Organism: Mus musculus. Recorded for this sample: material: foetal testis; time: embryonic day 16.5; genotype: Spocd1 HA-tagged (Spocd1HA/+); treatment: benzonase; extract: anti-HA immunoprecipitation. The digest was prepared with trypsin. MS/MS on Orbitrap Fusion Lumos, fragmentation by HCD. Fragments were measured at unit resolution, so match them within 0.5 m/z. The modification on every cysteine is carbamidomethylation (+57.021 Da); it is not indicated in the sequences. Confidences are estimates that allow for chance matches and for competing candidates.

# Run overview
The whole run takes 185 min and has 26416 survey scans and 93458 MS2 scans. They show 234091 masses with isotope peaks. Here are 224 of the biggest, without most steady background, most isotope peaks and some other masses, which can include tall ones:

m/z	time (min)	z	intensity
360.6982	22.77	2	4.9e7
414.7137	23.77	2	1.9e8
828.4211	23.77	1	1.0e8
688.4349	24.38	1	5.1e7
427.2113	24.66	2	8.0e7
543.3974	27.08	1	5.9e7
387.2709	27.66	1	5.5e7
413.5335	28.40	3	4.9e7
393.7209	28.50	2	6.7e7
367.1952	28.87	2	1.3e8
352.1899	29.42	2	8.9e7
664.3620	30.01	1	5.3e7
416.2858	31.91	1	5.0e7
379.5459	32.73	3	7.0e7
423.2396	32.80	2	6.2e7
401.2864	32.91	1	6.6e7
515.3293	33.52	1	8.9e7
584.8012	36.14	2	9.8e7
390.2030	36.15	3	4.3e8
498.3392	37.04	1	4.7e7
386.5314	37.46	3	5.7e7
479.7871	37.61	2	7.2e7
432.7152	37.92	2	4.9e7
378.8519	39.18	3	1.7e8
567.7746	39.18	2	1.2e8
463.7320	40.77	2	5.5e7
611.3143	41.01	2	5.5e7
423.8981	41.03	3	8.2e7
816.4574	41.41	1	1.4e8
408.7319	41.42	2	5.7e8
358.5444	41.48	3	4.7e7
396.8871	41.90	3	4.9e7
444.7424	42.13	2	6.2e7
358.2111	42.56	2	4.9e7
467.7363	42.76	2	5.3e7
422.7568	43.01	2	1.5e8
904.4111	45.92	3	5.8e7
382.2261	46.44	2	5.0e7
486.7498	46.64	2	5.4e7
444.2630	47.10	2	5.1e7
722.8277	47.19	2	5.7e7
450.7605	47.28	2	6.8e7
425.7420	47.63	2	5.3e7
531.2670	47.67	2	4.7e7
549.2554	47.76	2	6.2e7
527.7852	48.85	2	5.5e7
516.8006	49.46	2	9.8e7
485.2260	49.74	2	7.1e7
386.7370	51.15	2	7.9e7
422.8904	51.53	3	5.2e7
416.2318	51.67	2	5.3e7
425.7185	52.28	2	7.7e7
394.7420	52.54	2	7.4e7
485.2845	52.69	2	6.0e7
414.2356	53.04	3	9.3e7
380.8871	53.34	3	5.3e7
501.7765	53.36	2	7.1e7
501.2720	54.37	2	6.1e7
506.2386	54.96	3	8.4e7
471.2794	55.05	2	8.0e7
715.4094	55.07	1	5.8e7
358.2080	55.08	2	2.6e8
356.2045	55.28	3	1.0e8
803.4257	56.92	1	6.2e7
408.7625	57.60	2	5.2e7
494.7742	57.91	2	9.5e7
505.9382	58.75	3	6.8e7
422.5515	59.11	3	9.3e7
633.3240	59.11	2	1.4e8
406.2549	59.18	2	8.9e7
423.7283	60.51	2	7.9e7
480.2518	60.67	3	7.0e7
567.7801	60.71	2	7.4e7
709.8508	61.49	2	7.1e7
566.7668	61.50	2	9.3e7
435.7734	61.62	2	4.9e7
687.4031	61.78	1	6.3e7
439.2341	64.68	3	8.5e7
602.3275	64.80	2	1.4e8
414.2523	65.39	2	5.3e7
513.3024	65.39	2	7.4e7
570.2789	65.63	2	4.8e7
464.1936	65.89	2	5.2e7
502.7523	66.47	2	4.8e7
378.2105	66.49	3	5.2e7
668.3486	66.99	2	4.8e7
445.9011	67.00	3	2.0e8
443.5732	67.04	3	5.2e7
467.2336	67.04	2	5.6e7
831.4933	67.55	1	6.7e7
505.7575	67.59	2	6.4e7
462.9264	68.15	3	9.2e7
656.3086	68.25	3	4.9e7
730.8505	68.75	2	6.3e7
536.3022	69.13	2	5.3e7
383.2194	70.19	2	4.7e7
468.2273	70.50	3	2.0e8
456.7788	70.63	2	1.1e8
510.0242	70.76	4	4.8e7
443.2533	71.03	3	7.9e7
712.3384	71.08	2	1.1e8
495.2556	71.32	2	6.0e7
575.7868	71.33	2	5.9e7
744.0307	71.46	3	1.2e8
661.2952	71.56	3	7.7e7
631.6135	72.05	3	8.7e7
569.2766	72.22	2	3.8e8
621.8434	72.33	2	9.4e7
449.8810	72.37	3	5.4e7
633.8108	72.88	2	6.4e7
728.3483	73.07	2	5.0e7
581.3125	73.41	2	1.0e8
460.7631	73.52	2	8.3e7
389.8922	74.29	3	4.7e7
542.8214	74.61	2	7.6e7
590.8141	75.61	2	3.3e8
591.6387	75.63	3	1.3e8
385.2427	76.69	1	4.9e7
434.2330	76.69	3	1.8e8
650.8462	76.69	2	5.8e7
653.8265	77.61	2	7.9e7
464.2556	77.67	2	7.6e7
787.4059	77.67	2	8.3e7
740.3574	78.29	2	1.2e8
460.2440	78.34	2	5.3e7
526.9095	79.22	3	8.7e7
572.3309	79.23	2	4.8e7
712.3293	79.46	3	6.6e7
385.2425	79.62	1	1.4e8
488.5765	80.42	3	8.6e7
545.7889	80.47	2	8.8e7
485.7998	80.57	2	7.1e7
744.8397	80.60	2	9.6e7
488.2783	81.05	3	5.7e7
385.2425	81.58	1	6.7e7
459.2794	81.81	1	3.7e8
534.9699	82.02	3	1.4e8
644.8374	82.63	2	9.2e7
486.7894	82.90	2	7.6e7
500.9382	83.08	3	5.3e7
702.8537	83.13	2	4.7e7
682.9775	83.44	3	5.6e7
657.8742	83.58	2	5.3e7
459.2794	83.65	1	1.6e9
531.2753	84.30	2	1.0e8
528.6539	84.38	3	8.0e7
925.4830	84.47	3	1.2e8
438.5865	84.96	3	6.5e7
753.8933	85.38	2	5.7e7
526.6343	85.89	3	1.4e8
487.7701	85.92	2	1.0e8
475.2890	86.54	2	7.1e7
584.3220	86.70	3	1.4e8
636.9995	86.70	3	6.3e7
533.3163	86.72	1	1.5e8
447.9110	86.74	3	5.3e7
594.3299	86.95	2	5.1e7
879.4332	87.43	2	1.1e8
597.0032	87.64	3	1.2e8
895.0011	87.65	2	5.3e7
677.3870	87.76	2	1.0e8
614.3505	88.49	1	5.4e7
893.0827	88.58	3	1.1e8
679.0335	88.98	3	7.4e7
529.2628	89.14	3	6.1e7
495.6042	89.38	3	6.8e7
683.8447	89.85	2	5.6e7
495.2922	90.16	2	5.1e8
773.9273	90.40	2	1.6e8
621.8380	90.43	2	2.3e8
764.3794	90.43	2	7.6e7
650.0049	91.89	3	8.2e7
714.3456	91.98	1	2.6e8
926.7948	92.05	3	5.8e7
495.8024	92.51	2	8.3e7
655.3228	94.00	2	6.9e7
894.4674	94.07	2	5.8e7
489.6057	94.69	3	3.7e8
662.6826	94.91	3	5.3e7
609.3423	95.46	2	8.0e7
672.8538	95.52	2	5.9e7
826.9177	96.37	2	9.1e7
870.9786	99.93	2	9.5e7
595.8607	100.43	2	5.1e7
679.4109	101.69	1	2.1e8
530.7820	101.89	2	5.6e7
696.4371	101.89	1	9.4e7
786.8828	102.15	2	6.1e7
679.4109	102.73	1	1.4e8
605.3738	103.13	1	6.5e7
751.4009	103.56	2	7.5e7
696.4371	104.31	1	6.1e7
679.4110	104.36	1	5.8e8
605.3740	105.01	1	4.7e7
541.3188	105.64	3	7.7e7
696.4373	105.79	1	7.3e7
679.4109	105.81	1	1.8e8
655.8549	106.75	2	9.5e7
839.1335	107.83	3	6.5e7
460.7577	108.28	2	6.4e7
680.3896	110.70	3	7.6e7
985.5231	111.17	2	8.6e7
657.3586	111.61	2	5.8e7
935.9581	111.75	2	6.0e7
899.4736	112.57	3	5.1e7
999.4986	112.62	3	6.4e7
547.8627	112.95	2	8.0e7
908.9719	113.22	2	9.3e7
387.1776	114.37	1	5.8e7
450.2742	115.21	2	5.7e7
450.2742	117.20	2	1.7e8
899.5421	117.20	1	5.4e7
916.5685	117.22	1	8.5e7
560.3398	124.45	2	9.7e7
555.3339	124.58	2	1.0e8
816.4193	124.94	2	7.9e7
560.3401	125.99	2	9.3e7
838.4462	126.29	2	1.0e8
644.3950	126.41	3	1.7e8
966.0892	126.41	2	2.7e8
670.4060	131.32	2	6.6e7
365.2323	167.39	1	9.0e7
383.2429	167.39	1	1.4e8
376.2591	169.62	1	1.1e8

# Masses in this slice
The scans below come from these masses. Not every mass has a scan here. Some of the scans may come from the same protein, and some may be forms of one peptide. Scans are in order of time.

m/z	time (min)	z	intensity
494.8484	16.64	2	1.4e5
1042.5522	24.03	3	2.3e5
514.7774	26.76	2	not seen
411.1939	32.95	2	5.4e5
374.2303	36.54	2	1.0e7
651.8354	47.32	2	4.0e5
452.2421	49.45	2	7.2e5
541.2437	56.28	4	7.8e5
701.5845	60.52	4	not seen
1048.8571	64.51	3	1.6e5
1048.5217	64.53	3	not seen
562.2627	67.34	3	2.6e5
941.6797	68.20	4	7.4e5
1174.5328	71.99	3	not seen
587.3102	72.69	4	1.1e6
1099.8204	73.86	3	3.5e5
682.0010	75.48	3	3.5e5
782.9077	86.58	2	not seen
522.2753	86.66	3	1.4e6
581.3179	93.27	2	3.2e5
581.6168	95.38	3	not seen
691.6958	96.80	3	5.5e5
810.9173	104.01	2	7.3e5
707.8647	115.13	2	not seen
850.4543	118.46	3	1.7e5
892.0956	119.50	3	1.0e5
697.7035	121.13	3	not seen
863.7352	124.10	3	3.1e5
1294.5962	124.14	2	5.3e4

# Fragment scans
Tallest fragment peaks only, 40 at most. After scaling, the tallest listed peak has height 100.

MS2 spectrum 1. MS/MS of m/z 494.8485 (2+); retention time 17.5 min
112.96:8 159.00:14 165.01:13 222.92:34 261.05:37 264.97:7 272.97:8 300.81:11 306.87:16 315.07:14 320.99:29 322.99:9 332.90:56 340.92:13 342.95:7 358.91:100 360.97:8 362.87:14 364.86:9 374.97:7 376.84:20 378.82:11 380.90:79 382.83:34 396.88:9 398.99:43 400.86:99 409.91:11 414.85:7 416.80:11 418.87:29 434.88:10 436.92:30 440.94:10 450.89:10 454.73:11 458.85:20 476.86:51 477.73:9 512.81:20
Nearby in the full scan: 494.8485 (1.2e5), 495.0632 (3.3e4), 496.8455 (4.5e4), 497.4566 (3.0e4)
Ions assigned: nothing assigned
Likeliest peptide: unassigned

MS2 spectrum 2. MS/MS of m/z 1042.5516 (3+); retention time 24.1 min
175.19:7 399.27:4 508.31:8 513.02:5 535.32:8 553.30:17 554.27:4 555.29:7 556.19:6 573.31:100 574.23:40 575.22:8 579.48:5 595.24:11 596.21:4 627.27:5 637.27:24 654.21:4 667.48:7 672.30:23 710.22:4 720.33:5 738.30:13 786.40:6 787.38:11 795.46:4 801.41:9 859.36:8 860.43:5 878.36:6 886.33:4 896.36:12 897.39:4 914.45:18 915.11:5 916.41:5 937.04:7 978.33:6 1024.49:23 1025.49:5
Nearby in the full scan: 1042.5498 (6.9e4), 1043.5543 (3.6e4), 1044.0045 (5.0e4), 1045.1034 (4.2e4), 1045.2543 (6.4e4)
Ions assigned: nothing assigned
Likeliest peptide: no peptide assigned

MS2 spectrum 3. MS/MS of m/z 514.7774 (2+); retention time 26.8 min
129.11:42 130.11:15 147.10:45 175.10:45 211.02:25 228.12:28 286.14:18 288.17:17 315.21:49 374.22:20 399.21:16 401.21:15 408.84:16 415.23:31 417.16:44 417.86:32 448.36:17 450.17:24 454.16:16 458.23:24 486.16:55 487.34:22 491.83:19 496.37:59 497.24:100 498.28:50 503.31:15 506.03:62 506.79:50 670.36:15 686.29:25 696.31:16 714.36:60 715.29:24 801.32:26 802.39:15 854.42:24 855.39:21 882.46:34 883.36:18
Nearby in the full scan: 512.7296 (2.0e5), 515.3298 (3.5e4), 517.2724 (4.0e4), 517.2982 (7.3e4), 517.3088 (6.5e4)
Ions assigned: 147.10 y1 | 315.21 y3 | 503.31 y5 | 801.32 y9 | 401.21 y9++ | 228.12 b2 | 714.36 b8 | 882.46 b10 | 129.11 y1-H2O | 399.21 y4-NH3 | 211.02 b2-NH3 | 696.31 b8-H2O | 854.42 a10 | 686.29 y8-H2O or a8 | 506.03 prec-H2O++ | 715.29 b8 iso1 | 802.39 y9 iso1 | 883.36 b10 iso1
Likeliest peptide: ARPGSGSTPAK - 0.90
From: U3 small nucleolar RNA-associated protein 18 homolog (Utp18, Q5SSI6)

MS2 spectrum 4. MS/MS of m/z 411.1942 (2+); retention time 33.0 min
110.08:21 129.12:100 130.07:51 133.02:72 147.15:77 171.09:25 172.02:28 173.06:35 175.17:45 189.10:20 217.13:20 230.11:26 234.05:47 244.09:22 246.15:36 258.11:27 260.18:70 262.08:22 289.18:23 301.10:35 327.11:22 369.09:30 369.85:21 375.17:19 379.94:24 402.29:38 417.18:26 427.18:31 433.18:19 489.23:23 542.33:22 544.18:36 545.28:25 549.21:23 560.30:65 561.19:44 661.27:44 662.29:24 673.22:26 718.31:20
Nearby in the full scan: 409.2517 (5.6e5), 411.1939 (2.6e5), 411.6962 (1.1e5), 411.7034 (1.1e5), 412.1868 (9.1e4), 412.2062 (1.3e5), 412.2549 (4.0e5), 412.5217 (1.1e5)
Ions assigned: 147.15 y1 | 260.18 y2 | 375.17 y3 | 489.23 y4 | 560.30 y5 | 661.27 y6 | 262.08 b2 | 129.12 y1-H2O | 542.33 y5-H2O | 244.09 b2-H2O | 544.18 b5-H2O | 133.02 a1 | 234.05 a2 | 402.29 prec-H2O++ | 662.29 y6 iso1
Likeliest peptide: CTANDLK - 0.99
From: DNA ligase 3 (Lig3, P97386)

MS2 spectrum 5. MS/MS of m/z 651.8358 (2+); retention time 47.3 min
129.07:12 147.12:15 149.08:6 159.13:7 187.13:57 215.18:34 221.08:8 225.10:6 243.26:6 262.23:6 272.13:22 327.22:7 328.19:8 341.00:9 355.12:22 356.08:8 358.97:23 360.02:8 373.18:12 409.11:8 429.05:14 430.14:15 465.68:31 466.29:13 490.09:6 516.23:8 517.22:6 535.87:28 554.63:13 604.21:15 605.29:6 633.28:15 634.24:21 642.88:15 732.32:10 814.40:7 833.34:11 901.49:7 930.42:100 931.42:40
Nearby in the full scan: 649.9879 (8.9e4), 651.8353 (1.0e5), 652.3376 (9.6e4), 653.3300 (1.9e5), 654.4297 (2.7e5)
Ions assigned: 517.22 y5 | 604.21 y6 | 732.32 y7 | 833.34 y8 | 930.42 y9 | 465.68 y9++ | 516.23 y10++ | 215.18 b2 | 535.87 y11-H2O++ | 355.12 b4-H2O | 187.13 a2 | 272.13 b3 or y2 | 373.18 b4 or y3 | 642.88 prec-H2O++ | 605.29 y6 iso1 | 931.42 y9 iso1
Likeliest peptide: TLGTPTQSGSTPR - 0.99
From: Nucleoporin NUP35 (Nup35, Q8R4R6)

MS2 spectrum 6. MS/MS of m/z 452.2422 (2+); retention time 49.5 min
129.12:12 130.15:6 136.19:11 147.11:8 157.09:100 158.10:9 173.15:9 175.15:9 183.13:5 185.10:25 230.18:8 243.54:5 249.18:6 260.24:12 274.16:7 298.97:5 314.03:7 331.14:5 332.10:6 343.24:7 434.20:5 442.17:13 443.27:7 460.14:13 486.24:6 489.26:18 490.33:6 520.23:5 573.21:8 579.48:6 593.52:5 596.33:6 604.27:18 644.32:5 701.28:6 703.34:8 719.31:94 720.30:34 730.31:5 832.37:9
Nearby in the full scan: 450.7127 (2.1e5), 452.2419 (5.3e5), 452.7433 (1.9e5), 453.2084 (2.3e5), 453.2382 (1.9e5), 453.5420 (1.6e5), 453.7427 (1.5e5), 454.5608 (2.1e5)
Ions assigned: 147.11 y1 | 260.24 y2 | 489.26 y4 | 604.27 y5 | 719.31 y6 | 832.37 y7 | 185.10 b2 | 644.32 b6 | 129.12 y1-H2O | 701.28 y6-H2O | 157.09 a2 | 490.33 y4 iso1 | 720.30 y6 iso1
Likeliest peptide: ALDDTQIK - 0.99
From: UDP-glucose:glycoprotein glucosyltransferase 1 (Uggt2, E9Q4X2)

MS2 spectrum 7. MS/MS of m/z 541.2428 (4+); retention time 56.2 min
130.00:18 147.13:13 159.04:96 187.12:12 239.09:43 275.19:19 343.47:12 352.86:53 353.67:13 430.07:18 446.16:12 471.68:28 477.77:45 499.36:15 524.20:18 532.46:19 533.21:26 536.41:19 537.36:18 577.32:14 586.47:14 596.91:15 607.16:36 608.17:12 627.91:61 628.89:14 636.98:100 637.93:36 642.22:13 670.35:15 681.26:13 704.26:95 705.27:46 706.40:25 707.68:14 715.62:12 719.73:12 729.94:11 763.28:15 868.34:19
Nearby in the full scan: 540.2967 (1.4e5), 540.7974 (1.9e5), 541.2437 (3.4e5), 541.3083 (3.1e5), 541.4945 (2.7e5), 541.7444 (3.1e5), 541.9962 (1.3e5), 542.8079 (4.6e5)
Ions assigned: 147.13 y1 | 275.19 y2 | 607.16 y5 | 704.26 y6 | 352.86 y6++ | 642.22 y16+++ | 239.09 b2 | 499.36 b9++ | 636.98 b11++ | 729.94 b12++ | 130.00 y1-NH3 | 533.21 y4-NH3 | 627.91 b11-H2O++ | 159.04 W immonium | 608.17 y5 iso1 | 705.27 y6 iso1
Likeliest peptide: THTGERPFACDWPGCDKK - 0.90
From: Krueppel-like factor 16 (Klf16, P58334)

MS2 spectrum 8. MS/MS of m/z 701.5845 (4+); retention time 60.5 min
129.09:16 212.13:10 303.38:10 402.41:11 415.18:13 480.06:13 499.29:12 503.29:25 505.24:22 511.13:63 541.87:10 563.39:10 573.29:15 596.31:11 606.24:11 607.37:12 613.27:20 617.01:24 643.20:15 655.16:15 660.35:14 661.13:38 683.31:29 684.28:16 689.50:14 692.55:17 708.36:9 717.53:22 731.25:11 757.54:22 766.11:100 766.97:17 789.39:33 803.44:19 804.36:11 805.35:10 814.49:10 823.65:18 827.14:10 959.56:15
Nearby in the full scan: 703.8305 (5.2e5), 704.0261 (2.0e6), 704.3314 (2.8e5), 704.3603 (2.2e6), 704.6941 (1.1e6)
Ions assigned: 503.29 y4 | 689.50 y6 | 803.44 y7 | 402.41 y7++ | 959.56 y9 | 573.29 y11++ | 617.01 y12++ | 717.53 y14++ | 766.11 y15++ | 511.13 y15+++ | 823.65 y16++ | 731.25 y21+++ | 613.27 b5 | 708.36 y14-H2O++ | 814.49 y16-H2O++ | 596.31 b5-NH3 | 660.35 y13++ or y19+++ | 804.36 y7 iso1
Likeliest peptide: IKDQQPDSDMDPNSSGEGVNSVSIKR - 0.90
From: Transformation/transcription domain-associated protein (Trrap, A0A1D5RLL4)

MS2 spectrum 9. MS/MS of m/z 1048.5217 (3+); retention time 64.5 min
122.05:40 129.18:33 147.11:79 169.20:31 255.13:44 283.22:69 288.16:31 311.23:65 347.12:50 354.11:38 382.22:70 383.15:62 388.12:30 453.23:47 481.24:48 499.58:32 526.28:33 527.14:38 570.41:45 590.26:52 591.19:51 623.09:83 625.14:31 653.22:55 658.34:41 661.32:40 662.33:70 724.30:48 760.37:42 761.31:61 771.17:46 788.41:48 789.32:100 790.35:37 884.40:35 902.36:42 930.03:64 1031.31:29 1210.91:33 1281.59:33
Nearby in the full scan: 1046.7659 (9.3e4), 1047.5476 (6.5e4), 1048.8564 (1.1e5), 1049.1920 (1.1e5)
Ions assigned: 147.11 y1 | 788.41 y18++ | 526.28 y18+++ | 930.03 y21++ | 1210.91 y28++ | 1281.59 y30++ | 311.23 b4 | 481.24 b6 | 653.22 b8 | 724.30 b9
Likeliest peptide: GGPVVATAASTAGGTSPVSSSSAASSPSSGRAPGAAK - 0.90
From: Krueppel-like factor 16 (Klf16, P58334)

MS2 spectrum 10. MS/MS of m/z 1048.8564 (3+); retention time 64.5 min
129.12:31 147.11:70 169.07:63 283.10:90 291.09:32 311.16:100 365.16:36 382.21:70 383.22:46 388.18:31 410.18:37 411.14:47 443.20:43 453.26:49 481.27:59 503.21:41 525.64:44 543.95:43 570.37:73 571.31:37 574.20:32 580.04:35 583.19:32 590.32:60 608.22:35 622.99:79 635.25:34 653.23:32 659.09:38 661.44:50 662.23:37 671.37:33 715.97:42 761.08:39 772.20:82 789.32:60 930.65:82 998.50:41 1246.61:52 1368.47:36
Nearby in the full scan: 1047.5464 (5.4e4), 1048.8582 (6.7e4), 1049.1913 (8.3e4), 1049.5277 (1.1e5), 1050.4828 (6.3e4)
Ions assigned: 147.11 y1 | 443.20 y5 | 998.50 y11 | 311.16 b4 | 410.18 b5 | 481.27 b6 | 129.12 y1-H2O
Likeliest peptide: GGPVVATAASTAGGTSPVSSSSAASSPSSGRAPGAAK as its M+1 isotope - 0.35; else something unlisted - 0.65
From: Krueppel-like factor 16 (Klf16, P58334), if the peptide is right

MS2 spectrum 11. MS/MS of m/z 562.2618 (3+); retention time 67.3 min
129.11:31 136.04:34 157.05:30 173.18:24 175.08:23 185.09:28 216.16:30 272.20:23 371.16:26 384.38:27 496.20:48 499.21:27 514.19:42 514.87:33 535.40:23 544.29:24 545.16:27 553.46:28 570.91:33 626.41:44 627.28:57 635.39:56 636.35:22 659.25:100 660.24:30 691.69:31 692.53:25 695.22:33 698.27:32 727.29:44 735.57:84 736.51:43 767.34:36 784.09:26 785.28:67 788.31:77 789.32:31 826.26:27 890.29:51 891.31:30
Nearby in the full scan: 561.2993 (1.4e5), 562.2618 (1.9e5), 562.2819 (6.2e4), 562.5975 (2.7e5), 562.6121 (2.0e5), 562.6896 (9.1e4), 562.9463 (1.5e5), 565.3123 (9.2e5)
Ions assigned: 175.08 y1 | 727.29 y6 | 890.29 y7 | 514.19 y8++ | 570.91 y9++ | 635.39 y10++ | 691.69 y11++ | 735.57 y12++ | 216.16 b2 | 545.16 b5 | 157.05 y1-H2O | 136.04 Y immonium | 891.31 y7 iso1
Likeliest peptide: TNSIELHYCTGAYR - 0.98
From: Integrator complex subunit 13 (IntS13, Q8QZV7)

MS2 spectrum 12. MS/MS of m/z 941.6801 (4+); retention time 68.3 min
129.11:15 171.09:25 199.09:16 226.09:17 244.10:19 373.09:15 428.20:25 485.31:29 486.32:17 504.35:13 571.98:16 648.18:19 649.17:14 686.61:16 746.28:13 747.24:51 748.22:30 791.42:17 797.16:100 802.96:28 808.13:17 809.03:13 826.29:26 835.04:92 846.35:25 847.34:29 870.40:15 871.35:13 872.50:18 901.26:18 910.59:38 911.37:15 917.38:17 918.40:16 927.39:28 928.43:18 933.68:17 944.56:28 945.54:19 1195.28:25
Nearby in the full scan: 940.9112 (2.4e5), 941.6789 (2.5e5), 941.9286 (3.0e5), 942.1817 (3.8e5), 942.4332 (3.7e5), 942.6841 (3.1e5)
Ions assigned: 428.20 y4 | 485.31 y5 | 870.40 y8 | 927.39 y9 | 571.98 y12++ | 872.50 y18++ | 944.56 y20++ | 797.16 y26+++ | 244.10 b2 | 648.18 b6 | 747.24 b7 | 846.35 b8 | 917.38 b9 | 129.11 y1-H2O | 226.09 b2-H2O | 748.22 b7 iso1 | 928.43 y9 iso1
Likeliest peptide: DKADFAVVAGDEASPTTGGSSGENEGTAGSAGPCKGPPSK - 0.90
From: DNA ligase 3 (Lig3, P97386)

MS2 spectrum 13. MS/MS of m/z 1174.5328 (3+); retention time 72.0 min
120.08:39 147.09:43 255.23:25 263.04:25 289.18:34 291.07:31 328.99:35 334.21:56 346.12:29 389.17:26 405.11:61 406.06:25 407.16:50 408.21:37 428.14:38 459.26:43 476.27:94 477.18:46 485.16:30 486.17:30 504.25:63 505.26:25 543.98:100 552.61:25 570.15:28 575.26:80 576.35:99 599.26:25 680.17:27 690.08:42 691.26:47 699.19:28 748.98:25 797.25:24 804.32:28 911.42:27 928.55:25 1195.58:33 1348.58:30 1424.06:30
Ions assigned: 147.09 y1 | 428.14 y4 | 485.16 y5 | 1424.06 y31++ | 334.21 b3 | 405.11 b4 | 504.25 b5 | 486.17 b5-H2O | 120.08 F immonium | 505.26 b5 iso1
Likeliest peptide: ADFAVVAGDEASPTTGGSSGENEGTAGSAGPCKGPPSK as its M+1 isotope - 0.60; else something unlisted - 0.40
From: DNA ligase 3 (Lig3, P97386), if the peptide is right

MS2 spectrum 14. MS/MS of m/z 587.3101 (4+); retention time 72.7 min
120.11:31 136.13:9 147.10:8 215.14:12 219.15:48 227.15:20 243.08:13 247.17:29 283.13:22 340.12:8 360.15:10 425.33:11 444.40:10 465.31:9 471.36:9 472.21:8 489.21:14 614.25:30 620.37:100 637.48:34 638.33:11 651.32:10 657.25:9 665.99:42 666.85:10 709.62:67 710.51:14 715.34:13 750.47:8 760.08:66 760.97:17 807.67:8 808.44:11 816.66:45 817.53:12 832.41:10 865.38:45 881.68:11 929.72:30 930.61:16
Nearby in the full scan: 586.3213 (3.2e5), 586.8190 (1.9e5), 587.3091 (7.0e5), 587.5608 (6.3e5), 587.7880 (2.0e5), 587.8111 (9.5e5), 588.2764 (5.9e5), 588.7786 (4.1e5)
Ions assigned: 147.10 y1 | 471.36 y5 | 637.48 y12++ | 425.33 y12+++ | 665.99 y13++ | 444.40 y13+++ | 709.62 y14++ | 760.08 y15++ | 816.66 y16++ | 620.37 y18+++ | 247.17 b2 | 360.15 b3 | 489.21 b4 | 715.34 b6 | 807.67 y16-H2O++ | 219.15 a2 | 120.11 F immonium
Likeliest peptide: FVLEPELTSGPNNRPSHGPVAK - 0.99
From: UDP-glucose:glycoprotein glucosyltransferase 1 (Uggt2, E9Q4X2)

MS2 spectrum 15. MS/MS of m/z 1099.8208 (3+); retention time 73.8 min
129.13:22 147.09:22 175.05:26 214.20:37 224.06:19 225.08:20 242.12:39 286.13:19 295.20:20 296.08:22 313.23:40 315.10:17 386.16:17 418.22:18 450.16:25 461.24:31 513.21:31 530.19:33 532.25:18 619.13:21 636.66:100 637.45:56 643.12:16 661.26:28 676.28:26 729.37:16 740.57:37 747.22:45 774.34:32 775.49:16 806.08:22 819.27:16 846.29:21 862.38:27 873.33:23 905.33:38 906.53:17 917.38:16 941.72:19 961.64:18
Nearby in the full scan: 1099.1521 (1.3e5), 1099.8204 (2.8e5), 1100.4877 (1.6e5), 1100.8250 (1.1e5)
Relative to scan 12, the neutral mass is about 466.25 Da lighter. Recurring here: scan 12's b8 and b9. Shifted by that mass: scan 12's y9 to 461.24 (y4 here).
Ions assigned: 147.09 y1 | 461.24 y4 | 532.25 y5 | 619.13 y6 | 676.28 y7 | 905.33 y10 | 862.38 y19++ | 961.64 y21++ | 315.10 b3 | 846.29 b8 | 917.38 b9 | 386.16 y3-H2O | 729.37 b7-H2O or y8-H2O | 747.22 y8 or b7 | 906.53 y10 iso1
Likeliest peptide: DKADFAVVAGDEASPTTGGSSGENEGTAGSAGPCK - 0.90
From: DNA ligase 3 (Lig3, P97386)

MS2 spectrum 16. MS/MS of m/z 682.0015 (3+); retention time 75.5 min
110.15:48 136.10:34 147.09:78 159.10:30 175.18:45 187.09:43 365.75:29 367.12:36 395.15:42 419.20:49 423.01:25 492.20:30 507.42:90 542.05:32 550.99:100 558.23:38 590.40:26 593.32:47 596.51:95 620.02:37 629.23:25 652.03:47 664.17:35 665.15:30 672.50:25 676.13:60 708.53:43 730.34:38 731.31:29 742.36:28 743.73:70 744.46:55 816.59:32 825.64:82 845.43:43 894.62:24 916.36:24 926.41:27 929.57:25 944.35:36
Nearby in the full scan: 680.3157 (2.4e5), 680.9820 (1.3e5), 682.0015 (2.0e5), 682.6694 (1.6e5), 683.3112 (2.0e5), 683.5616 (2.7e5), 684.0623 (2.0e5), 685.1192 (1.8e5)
Ions assigned: 175.18 y1 | 492.20 y4 | 593.32 y5 | 730.34 y6 | 365.75 y6++ | 845.43 y7 | 916.36 y8 | 507.42 y9++ | 550.99 y10++ | 652.03 y12++ | 708.53 y13++ | 743.73 y14++ | 825.64 y15++ | 596.51 y16+++ | 929.57 y17++ | 620.02 y17+++ | 187.09 b2 | 395.15 b4 | 558.23 b5 | 629.23 b6 | 742.36 b7 | 944.35 b9 | 159.10 a2 | 926.41 b9-H2O or b18-H2O++ | 676.13 prec-H2O+++ | 110.15 H immonium | 136.10 Y immonium
Likeliest peptide: SVAHYALSDSPADHTGFLR - 0.99
From: Sesquipedalian-2 (Pheta2, Q14B98)

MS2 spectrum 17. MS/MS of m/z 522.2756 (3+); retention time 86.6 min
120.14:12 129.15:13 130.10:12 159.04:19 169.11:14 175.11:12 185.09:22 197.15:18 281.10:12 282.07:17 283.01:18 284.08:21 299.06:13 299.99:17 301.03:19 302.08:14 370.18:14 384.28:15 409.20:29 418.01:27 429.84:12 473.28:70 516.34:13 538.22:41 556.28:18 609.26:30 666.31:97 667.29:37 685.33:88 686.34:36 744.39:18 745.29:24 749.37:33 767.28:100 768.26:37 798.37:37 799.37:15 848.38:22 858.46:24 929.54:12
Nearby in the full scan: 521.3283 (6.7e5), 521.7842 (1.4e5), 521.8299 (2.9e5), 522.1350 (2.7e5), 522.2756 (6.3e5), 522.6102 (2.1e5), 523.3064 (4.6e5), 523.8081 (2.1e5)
Ions assigned: 175.11 y1 | 409.20 y3 | 538.22 y4 | 609.26 y5 | 666.31 y6 | 767.28 y7 | 384.28 y7++ | 370.18 b4 | 556.28 b5 | 685.33 b6 | 798.37 b7 | 516.34 prec-H2O+++ | 120.14 F immonium | 159.04 W immonium | 667.29 y6 iso1 | 686.34 b6 iso1 | 768.26 y7 iso1 | 799.37 b7 iso1
Likeliest peptide: KAAVWEITGAEFSR - 0.98
From: DNA ligase 3 (Lig3, P97386)

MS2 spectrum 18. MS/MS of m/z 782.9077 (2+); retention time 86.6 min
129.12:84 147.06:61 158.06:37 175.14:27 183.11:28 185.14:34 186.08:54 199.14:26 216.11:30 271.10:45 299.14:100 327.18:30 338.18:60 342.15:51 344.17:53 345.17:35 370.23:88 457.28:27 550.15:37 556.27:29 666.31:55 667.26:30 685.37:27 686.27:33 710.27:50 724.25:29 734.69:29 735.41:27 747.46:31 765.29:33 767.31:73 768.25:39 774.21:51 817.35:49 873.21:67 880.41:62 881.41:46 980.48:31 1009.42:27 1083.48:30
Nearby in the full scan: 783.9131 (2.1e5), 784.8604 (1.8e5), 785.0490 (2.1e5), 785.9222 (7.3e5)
Same neutral mass as scan 17, in a different charge state and at about the same time. Shared peaks include scan 17's b4, b5, b6, y1, y6 and y7.
Ions assigned: 175.14 y1 | 666.31 y6 | 767.31 y7 | 880.41 y8 | 1009.42 y9 | 271.10 b3 | 370.23 b4 | 556.27 b5 | 685.37 b6 | 183.11 b2-NH3 | 774.21 prec-H2O++ | 768.25 y7 iso1
Likeliest peptide: KAAVWEITGAEFSR - 0.99
From: DNA ligase 3 (Lig3, P97386)

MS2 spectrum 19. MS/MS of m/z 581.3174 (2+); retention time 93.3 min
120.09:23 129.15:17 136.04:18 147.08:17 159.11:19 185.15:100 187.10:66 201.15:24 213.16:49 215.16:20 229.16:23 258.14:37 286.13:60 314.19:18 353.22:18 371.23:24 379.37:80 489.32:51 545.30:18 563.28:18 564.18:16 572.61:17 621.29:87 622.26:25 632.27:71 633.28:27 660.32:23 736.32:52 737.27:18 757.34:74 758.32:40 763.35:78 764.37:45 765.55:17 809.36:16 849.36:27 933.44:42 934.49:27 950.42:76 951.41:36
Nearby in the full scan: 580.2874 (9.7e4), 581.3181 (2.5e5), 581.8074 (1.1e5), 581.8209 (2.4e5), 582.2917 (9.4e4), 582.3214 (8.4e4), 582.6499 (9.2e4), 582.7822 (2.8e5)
Ions assigned: 545.30 y5 | 632.27 y6 | 763.35 y7 | 933.44 y9 | 229.16 b2 | 286.13 b3 | 201.15 a2 | 258.14 a3 | 371.23 a4 | 633.28 y6 iso1 | 764.37 y7 iso1 | 934.49 y9 iso1
Likeliest peptide: IDGLMSSLAVR - 0.99
From: UDP-glucose:glycoprotein glucosyltransferase 1 (Uggt2, E9Q4X2)

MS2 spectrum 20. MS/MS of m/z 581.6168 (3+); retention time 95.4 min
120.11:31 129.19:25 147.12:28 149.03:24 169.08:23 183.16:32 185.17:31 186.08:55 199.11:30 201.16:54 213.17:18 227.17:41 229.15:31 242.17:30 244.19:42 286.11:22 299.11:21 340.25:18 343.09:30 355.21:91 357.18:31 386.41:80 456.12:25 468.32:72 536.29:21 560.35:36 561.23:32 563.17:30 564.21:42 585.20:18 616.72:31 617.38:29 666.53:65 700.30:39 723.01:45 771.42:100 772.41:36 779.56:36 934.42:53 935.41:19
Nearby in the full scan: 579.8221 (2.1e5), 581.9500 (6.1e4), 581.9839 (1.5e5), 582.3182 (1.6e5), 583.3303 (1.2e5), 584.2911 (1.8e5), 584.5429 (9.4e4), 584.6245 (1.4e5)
Ions assigned: 147.12 y1 | 560.35 y8++ | 616.72 y9++ | 666.53 y10++ | 723.01 y11++ | 779.56 y12++ | 186.08 b2 | 299.11 b3 | 129.19 y1-H2O | 169.08 b2-NH3
Likeliest peptide: GQLLVLDCWDHCVK - 0.90
From: E3 ubiquitin-protein ligase TRIM32 (Trim32, Q8CH72)

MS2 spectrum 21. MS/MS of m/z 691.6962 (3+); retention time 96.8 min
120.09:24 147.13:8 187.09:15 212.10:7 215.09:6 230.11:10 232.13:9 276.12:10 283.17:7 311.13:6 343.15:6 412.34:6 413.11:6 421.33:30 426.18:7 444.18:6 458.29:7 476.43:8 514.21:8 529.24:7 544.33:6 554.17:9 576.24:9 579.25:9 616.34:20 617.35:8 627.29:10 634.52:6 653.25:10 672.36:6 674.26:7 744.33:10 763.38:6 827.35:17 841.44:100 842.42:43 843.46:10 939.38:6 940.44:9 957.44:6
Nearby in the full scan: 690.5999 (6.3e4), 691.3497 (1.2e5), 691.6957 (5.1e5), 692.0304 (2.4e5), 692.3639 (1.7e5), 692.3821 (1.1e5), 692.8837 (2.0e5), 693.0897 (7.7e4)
Ions assigned: nothing assigned
Likeliest peptide: not identified

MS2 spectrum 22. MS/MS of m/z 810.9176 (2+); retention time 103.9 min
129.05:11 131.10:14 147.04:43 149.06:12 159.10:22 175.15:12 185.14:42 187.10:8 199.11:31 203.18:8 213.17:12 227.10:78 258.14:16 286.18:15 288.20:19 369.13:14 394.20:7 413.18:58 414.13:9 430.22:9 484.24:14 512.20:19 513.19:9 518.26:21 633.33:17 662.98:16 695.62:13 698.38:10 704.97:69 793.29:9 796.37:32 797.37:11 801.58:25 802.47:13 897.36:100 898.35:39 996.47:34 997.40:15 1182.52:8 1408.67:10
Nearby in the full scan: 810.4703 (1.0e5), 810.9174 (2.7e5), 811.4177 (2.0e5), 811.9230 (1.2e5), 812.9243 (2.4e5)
Ions assigned: 175.15 y1 | 288.20 y2 | 518.26 y4 | 633.33 y5 | 796.37 y6 | 897.36 y7 | 996.47 y8 | 1182.52 y9 | 1408.67 y11 | 704.97 y11++ | 213.17 b2 | 185.14 a2 | 159.10 W immonium | 797.37 y6 iso1 | 898.35 y7 iso1 | 997.40 y8 iso1
Likeliest peptide: IVPEWVTYDTEIR - 0.99
From: UDP-glucose:glycoprotein glucosyltransferase 1 (Uggt2, E9Q4X2)

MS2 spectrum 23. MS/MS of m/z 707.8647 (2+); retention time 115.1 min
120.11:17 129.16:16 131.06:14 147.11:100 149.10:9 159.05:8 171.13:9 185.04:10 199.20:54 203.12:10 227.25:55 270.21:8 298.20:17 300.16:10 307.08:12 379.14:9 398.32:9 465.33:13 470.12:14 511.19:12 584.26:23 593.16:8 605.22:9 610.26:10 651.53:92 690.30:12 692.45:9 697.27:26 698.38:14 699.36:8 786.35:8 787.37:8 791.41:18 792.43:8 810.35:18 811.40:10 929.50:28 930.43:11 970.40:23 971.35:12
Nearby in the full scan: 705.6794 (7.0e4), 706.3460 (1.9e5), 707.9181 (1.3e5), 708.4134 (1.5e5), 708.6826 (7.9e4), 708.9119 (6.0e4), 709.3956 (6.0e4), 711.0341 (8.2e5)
Ions assigned: 147.11 y1 | 307.08 y2 | 470.12 y3 | 584.26 y4 | 697.27 y5 | 810.35 y6 | 970.40 y7 | 651.53 y10++ | 227.25 b2 | 298.20 b3 | 605.22 b5 | 199.20 a2 | 270.21 a3 | 120.11 F immonium | 698.38 y5 iso1 | 811.40 y6 iso1 | 971.35 y7 iso1
Likeliest peptide: LLAFCLLNYCK - 0.99
From: Transformation/transcription domain-associated protein (Trrap, A0A1D5RLL4)

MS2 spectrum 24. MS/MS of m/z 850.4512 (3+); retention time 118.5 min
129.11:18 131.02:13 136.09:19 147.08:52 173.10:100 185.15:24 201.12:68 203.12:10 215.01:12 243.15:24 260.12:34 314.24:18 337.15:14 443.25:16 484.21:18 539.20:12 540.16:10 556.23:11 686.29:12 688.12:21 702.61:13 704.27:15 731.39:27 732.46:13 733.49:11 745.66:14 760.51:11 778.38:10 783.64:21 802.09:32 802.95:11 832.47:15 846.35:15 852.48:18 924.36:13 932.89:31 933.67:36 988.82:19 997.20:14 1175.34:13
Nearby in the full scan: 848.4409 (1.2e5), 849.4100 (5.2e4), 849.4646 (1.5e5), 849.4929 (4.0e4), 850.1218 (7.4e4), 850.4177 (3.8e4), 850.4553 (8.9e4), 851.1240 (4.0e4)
Ions assigned: 147.08 y1 | 260.12 y2 | 731.39 y6 | 846.35 y7 | 688.12 y12++ | 745.66 y13++ | 802.09 y14++ | 932.89 y16++ | 1175.34 y20++ | 201.12 b2 | 314.24 b3 | 443.25 b4 | 556.23 b5 | 852.48 b15++ | 129.11 y1-H2O | 243.15 y2-NH3 | 173.10 a2 | 136.09 Y immonium | 732.46 y6 iso1
Likeliest peptide: TVLELQ(+0.98)YVLDKLGDDDVRTDLK - 0.50; else TVLELQYVLDKLGDDDVRTDLK as its M+1 isotope - 0.30; else something unlisted - 0.20
The extra dalton could be deamidation or an isotope peak.
From: Caprin-1 (Caprin1, Q60865), if the peptide is right

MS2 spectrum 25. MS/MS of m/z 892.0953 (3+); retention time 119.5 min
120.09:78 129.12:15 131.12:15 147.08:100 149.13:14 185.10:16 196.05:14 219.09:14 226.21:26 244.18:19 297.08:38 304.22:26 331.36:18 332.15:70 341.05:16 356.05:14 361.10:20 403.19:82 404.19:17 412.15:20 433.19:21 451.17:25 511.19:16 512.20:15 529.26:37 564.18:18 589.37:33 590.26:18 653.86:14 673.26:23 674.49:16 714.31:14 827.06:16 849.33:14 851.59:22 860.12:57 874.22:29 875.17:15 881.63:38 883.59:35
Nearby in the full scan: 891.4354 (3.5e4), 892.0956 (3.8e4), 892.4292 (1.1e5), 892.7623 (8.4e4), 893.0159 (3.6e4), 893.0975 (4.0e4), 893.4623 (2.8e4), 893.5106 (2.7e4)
Ions assigned: 147.08 y1 | 244.18 y2 | 529.26 y5 | 673.26 y7 | 589.37 y11++ | 653.86 y12++ | 881.63 y17++ | 185.10 b2 | 332.15 b3 | 403.19 b4 | 714.31 b7 | 129.12 y1-H2O | 226.21 y2-H2O | 511.19 y5-H2O | 304.22 a3 | 120.09 F immonium | 404.19 b4 iso1
Likeliest peptide: (+42.01)-AAFAVDPQAPTLGSEPM(+15.99)M(+15.99)LGSPTSPK - 0.90
From: Nucleoporin NUP35 (Nup35, Q8R4R6)

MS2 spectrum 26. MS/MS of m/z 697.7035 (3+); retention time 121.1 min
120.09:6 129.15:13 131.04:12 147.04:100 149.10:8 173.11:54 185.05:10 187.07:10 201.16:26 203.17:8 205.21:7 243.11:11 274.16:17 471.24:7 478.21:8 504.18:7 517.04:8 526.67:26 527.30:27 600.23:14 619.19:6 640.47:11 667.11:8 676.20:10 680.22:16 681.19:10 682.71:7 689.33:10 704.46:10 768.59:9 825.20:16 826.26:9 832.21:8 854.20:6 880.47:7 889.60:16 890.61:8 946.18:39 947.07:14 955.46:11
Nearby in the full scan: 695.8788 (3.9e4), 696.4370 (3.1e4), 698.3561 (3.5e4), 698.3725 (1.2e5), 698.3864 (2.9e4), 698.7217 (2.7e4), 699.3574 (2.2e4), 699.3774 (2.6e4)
Ions assigned: 274.16 y2 | 504.18 y4 | 619.19 y5 | 676.20 y6 | 517.04 y9++ | 704.46 y12++ | 768.59 y13++ | 825.20 y14++ | 889.60 y15++ | 946.18 y16++ | 201.16 b2 | 880.47 y15-H2O++ | 173.11 a2
Likeliest peptide: TVLELQYVLDKLGDDDVR - 0.99
From: Caprin-1 (Caprin1, Q60865)

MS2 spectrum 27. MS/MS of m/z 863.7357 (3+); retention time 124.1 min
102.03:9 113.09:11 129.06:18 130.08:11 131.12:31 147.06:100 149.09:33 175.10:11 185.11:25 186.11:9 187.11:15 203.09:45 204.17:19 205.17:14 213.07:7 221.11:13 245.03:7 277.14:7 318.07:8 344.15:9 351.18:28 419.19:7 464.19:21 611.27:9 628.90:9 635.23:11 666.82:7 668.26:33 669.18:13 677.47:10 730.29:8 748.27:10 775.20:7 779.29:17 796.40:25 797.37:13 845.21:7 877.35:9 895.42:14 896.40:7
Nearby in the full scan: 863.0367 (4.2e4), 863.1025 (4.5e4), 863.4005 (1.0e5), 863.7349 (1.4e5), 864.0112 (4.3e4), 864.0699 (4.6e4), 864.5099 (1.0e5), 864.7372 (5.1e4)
Ions assigned: 147.06 y1 | 351.18 y3 | 464.19 y4 | 611.27 y5 | 668.26 y6 | 796.40 y7 | 895.42 y8 | 203.09 b2 | 419.19 b4 | 635.23 b6 | 318.07 b6++ | 748.27 b7 | 877.35 b8 | 129.06 y1-H2O | 187.11 y2-NH3 | 779.29 y7-NH3 | 185.11 b2-H2O | 730.29 b7-H2O | 666.82 b12-H2O++ | 175.10 a2 | 669.18 y6 iso1 | 797.37 y7 iso1 | 896.40 y8 iso1
Likeliest peptide: TTTDTDIENETEVDEVQGFLFGK as its M+1 isotope - 0.99
From: UDP-glucose:glycoprotein glucosyltransferase 1 (Uggt2, E9Q4X2)

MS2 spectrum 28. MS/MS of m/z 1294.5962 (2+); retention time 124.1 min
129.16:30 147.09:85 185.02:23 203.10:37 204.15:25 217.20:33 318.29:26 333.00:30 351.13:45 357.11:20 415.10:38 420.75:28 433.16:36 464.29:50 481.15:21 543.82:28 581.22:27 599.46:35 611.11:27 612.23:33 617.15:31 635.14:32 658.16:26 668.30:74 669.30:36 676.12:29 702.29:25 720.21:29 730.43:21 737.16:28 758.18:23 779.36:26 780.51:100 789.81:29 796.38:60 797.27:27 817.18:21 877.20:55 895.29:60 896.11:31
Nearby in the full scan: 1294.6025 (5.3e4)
Ions assigned: 147.09 y1 | 351.13 y3 | 464.29 y4 | 668.30 y6 | 796.38 y7 | 895.29 y8 | 203.10 b2 | 635.14 b6 | 877.20 b8 | 779.36 y7-NH3 | 185.02 b2-H2O | 617.15 b6-H2O | 720.21 a7 | 669.30 y6 iso1 | 797.27 y7 iso1 | 896.11 y8 iso1
Likeliest peptide: TTTDTDIENETEVDEVQGFLFGK - 0.99
From: UDP-glucose:glycoprotein glucosyltransferase 1 (Uggt2, E9Q4X2)

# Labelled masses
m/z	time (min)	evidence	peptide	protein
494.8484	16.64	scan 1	unlabelled	-
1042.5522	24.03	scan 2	unlabelled	-
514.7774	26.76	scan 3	ARPGSGSTPAK	Utp18
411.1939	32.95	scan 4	CTANDLK	Lig3
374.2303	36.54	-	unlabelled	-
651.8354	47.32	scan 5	TLGTPTQSGSTPR	Nup35
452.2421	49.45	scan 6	ALDDTQIK	Uggt2
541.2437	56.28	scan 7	THTGERPFACDWPGCDKK	Klf16
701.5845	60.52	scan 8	IKDQQPDSDMDPNSSGEGVNSVSIKR	Trrap
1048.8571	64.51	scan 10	GGPVVATAASTAGGTSPVSSSSAASSPSSGRAPGAAK as its M+1 isotope (only a guess)	Klf16, if the peptide is right
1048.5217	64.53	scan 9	GGPVVATAASTAGGTSPVSSSSAASSPSSGRAPGAAK	Klf16
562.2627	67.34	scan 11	TNSIELHYCTGAYR	IntS13
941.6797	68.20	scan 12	DKADFAVVAGDEASPTTGGSSGENEGTAGSAGPCKGPPSK	Lig3
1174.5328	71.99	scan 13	ADFAVVAGDEASPTTGGSSGENEGTAGSAGPCKGPPSK as its M+1 isotope (uncertain)	Lig3, if the peptide is right
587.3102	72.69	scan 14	FVLEPELTSGPNNRPSHGPVAK	Uggt2
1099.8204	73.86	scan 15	DKADFAVVAGDEASPTTGGSSGENEGTAGSAGPCK	Lig3
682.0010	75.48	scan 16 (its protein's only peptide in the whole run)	SVAHYALSDSPADHTGFLR	Pheta2 (rests on one peptide)
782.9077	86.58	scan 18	KAAVWEITGAEFSR	Lig3
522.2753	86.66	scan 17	KAAVWEITGAEFSR	Lig3
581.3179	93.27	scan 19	IDGLMSSLAVR	Uggt2
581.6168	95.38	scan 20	GQLLVLDCWDHCVK	Trim32
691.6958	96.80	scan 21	unlabelled	-
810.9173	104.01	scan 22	IVPEWVTYDTEIR	Uggt2
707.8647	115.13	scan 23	LLAFCLLNYCK	Trrap
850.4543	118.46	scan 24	TVLELQ(+0.98)YVLDKLGDDDVRTDLK (only a guess)	Caprin1, if the peptide is right
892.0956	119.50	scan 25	(+42.01)-AAFAVDPQAPTLGSEPM(+15.99)M(+15.99)LGSPTSPK	Nup35
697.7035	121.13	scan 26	TVLELQYVLDKLGDDDVR	Caprin1
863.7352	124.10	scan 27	TTTDTDIENETEVDEVQGFLFGK as its M+1 isotope	Uggt2
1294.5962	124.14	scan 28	TTTDTDIENETEVDEVQGFLFGK	Uggt2

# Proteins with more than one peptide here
- Scans 4, 12, 15, 17 and 18: 4 peptides of DNA ligase 3 (Lig3, P97386). These scans cover residues 409-415, 783-796 and 839-878 of its 1015 residues. Scan 13 may belong here too.
- Scans 5 and 25: 2 peptides of Nucleoporin NUP35 (Nup35, Q8R4R6). These scans cover residues 2-27 and 269-281 of its 325 residues.
- Scans 6, 14, 19, 22, 27 and 28: 5 peptides of UDP-glucose:glycoprotein glucosyltransferase 1 (Uggt2, E9Q4X2). These scans cover residues 236-266, 917-927, 1006-1027 and 1472-1484 of its 1504 residues.
- Scans 7 and 9: 2 peptides of Krueppel-like factor 16 (Klf16, P58334). These scans cover residues 88-124 and 149-166 of its 251 residues. Scan 10 may belong here too.
- Scans 8 and 23: 2 peptides of Transformation/transcription domain-associated protein (Trrap, A0A1D5RLL4). These scans cover residues 1696-1706 and 2022-2047 of its 3859 residues.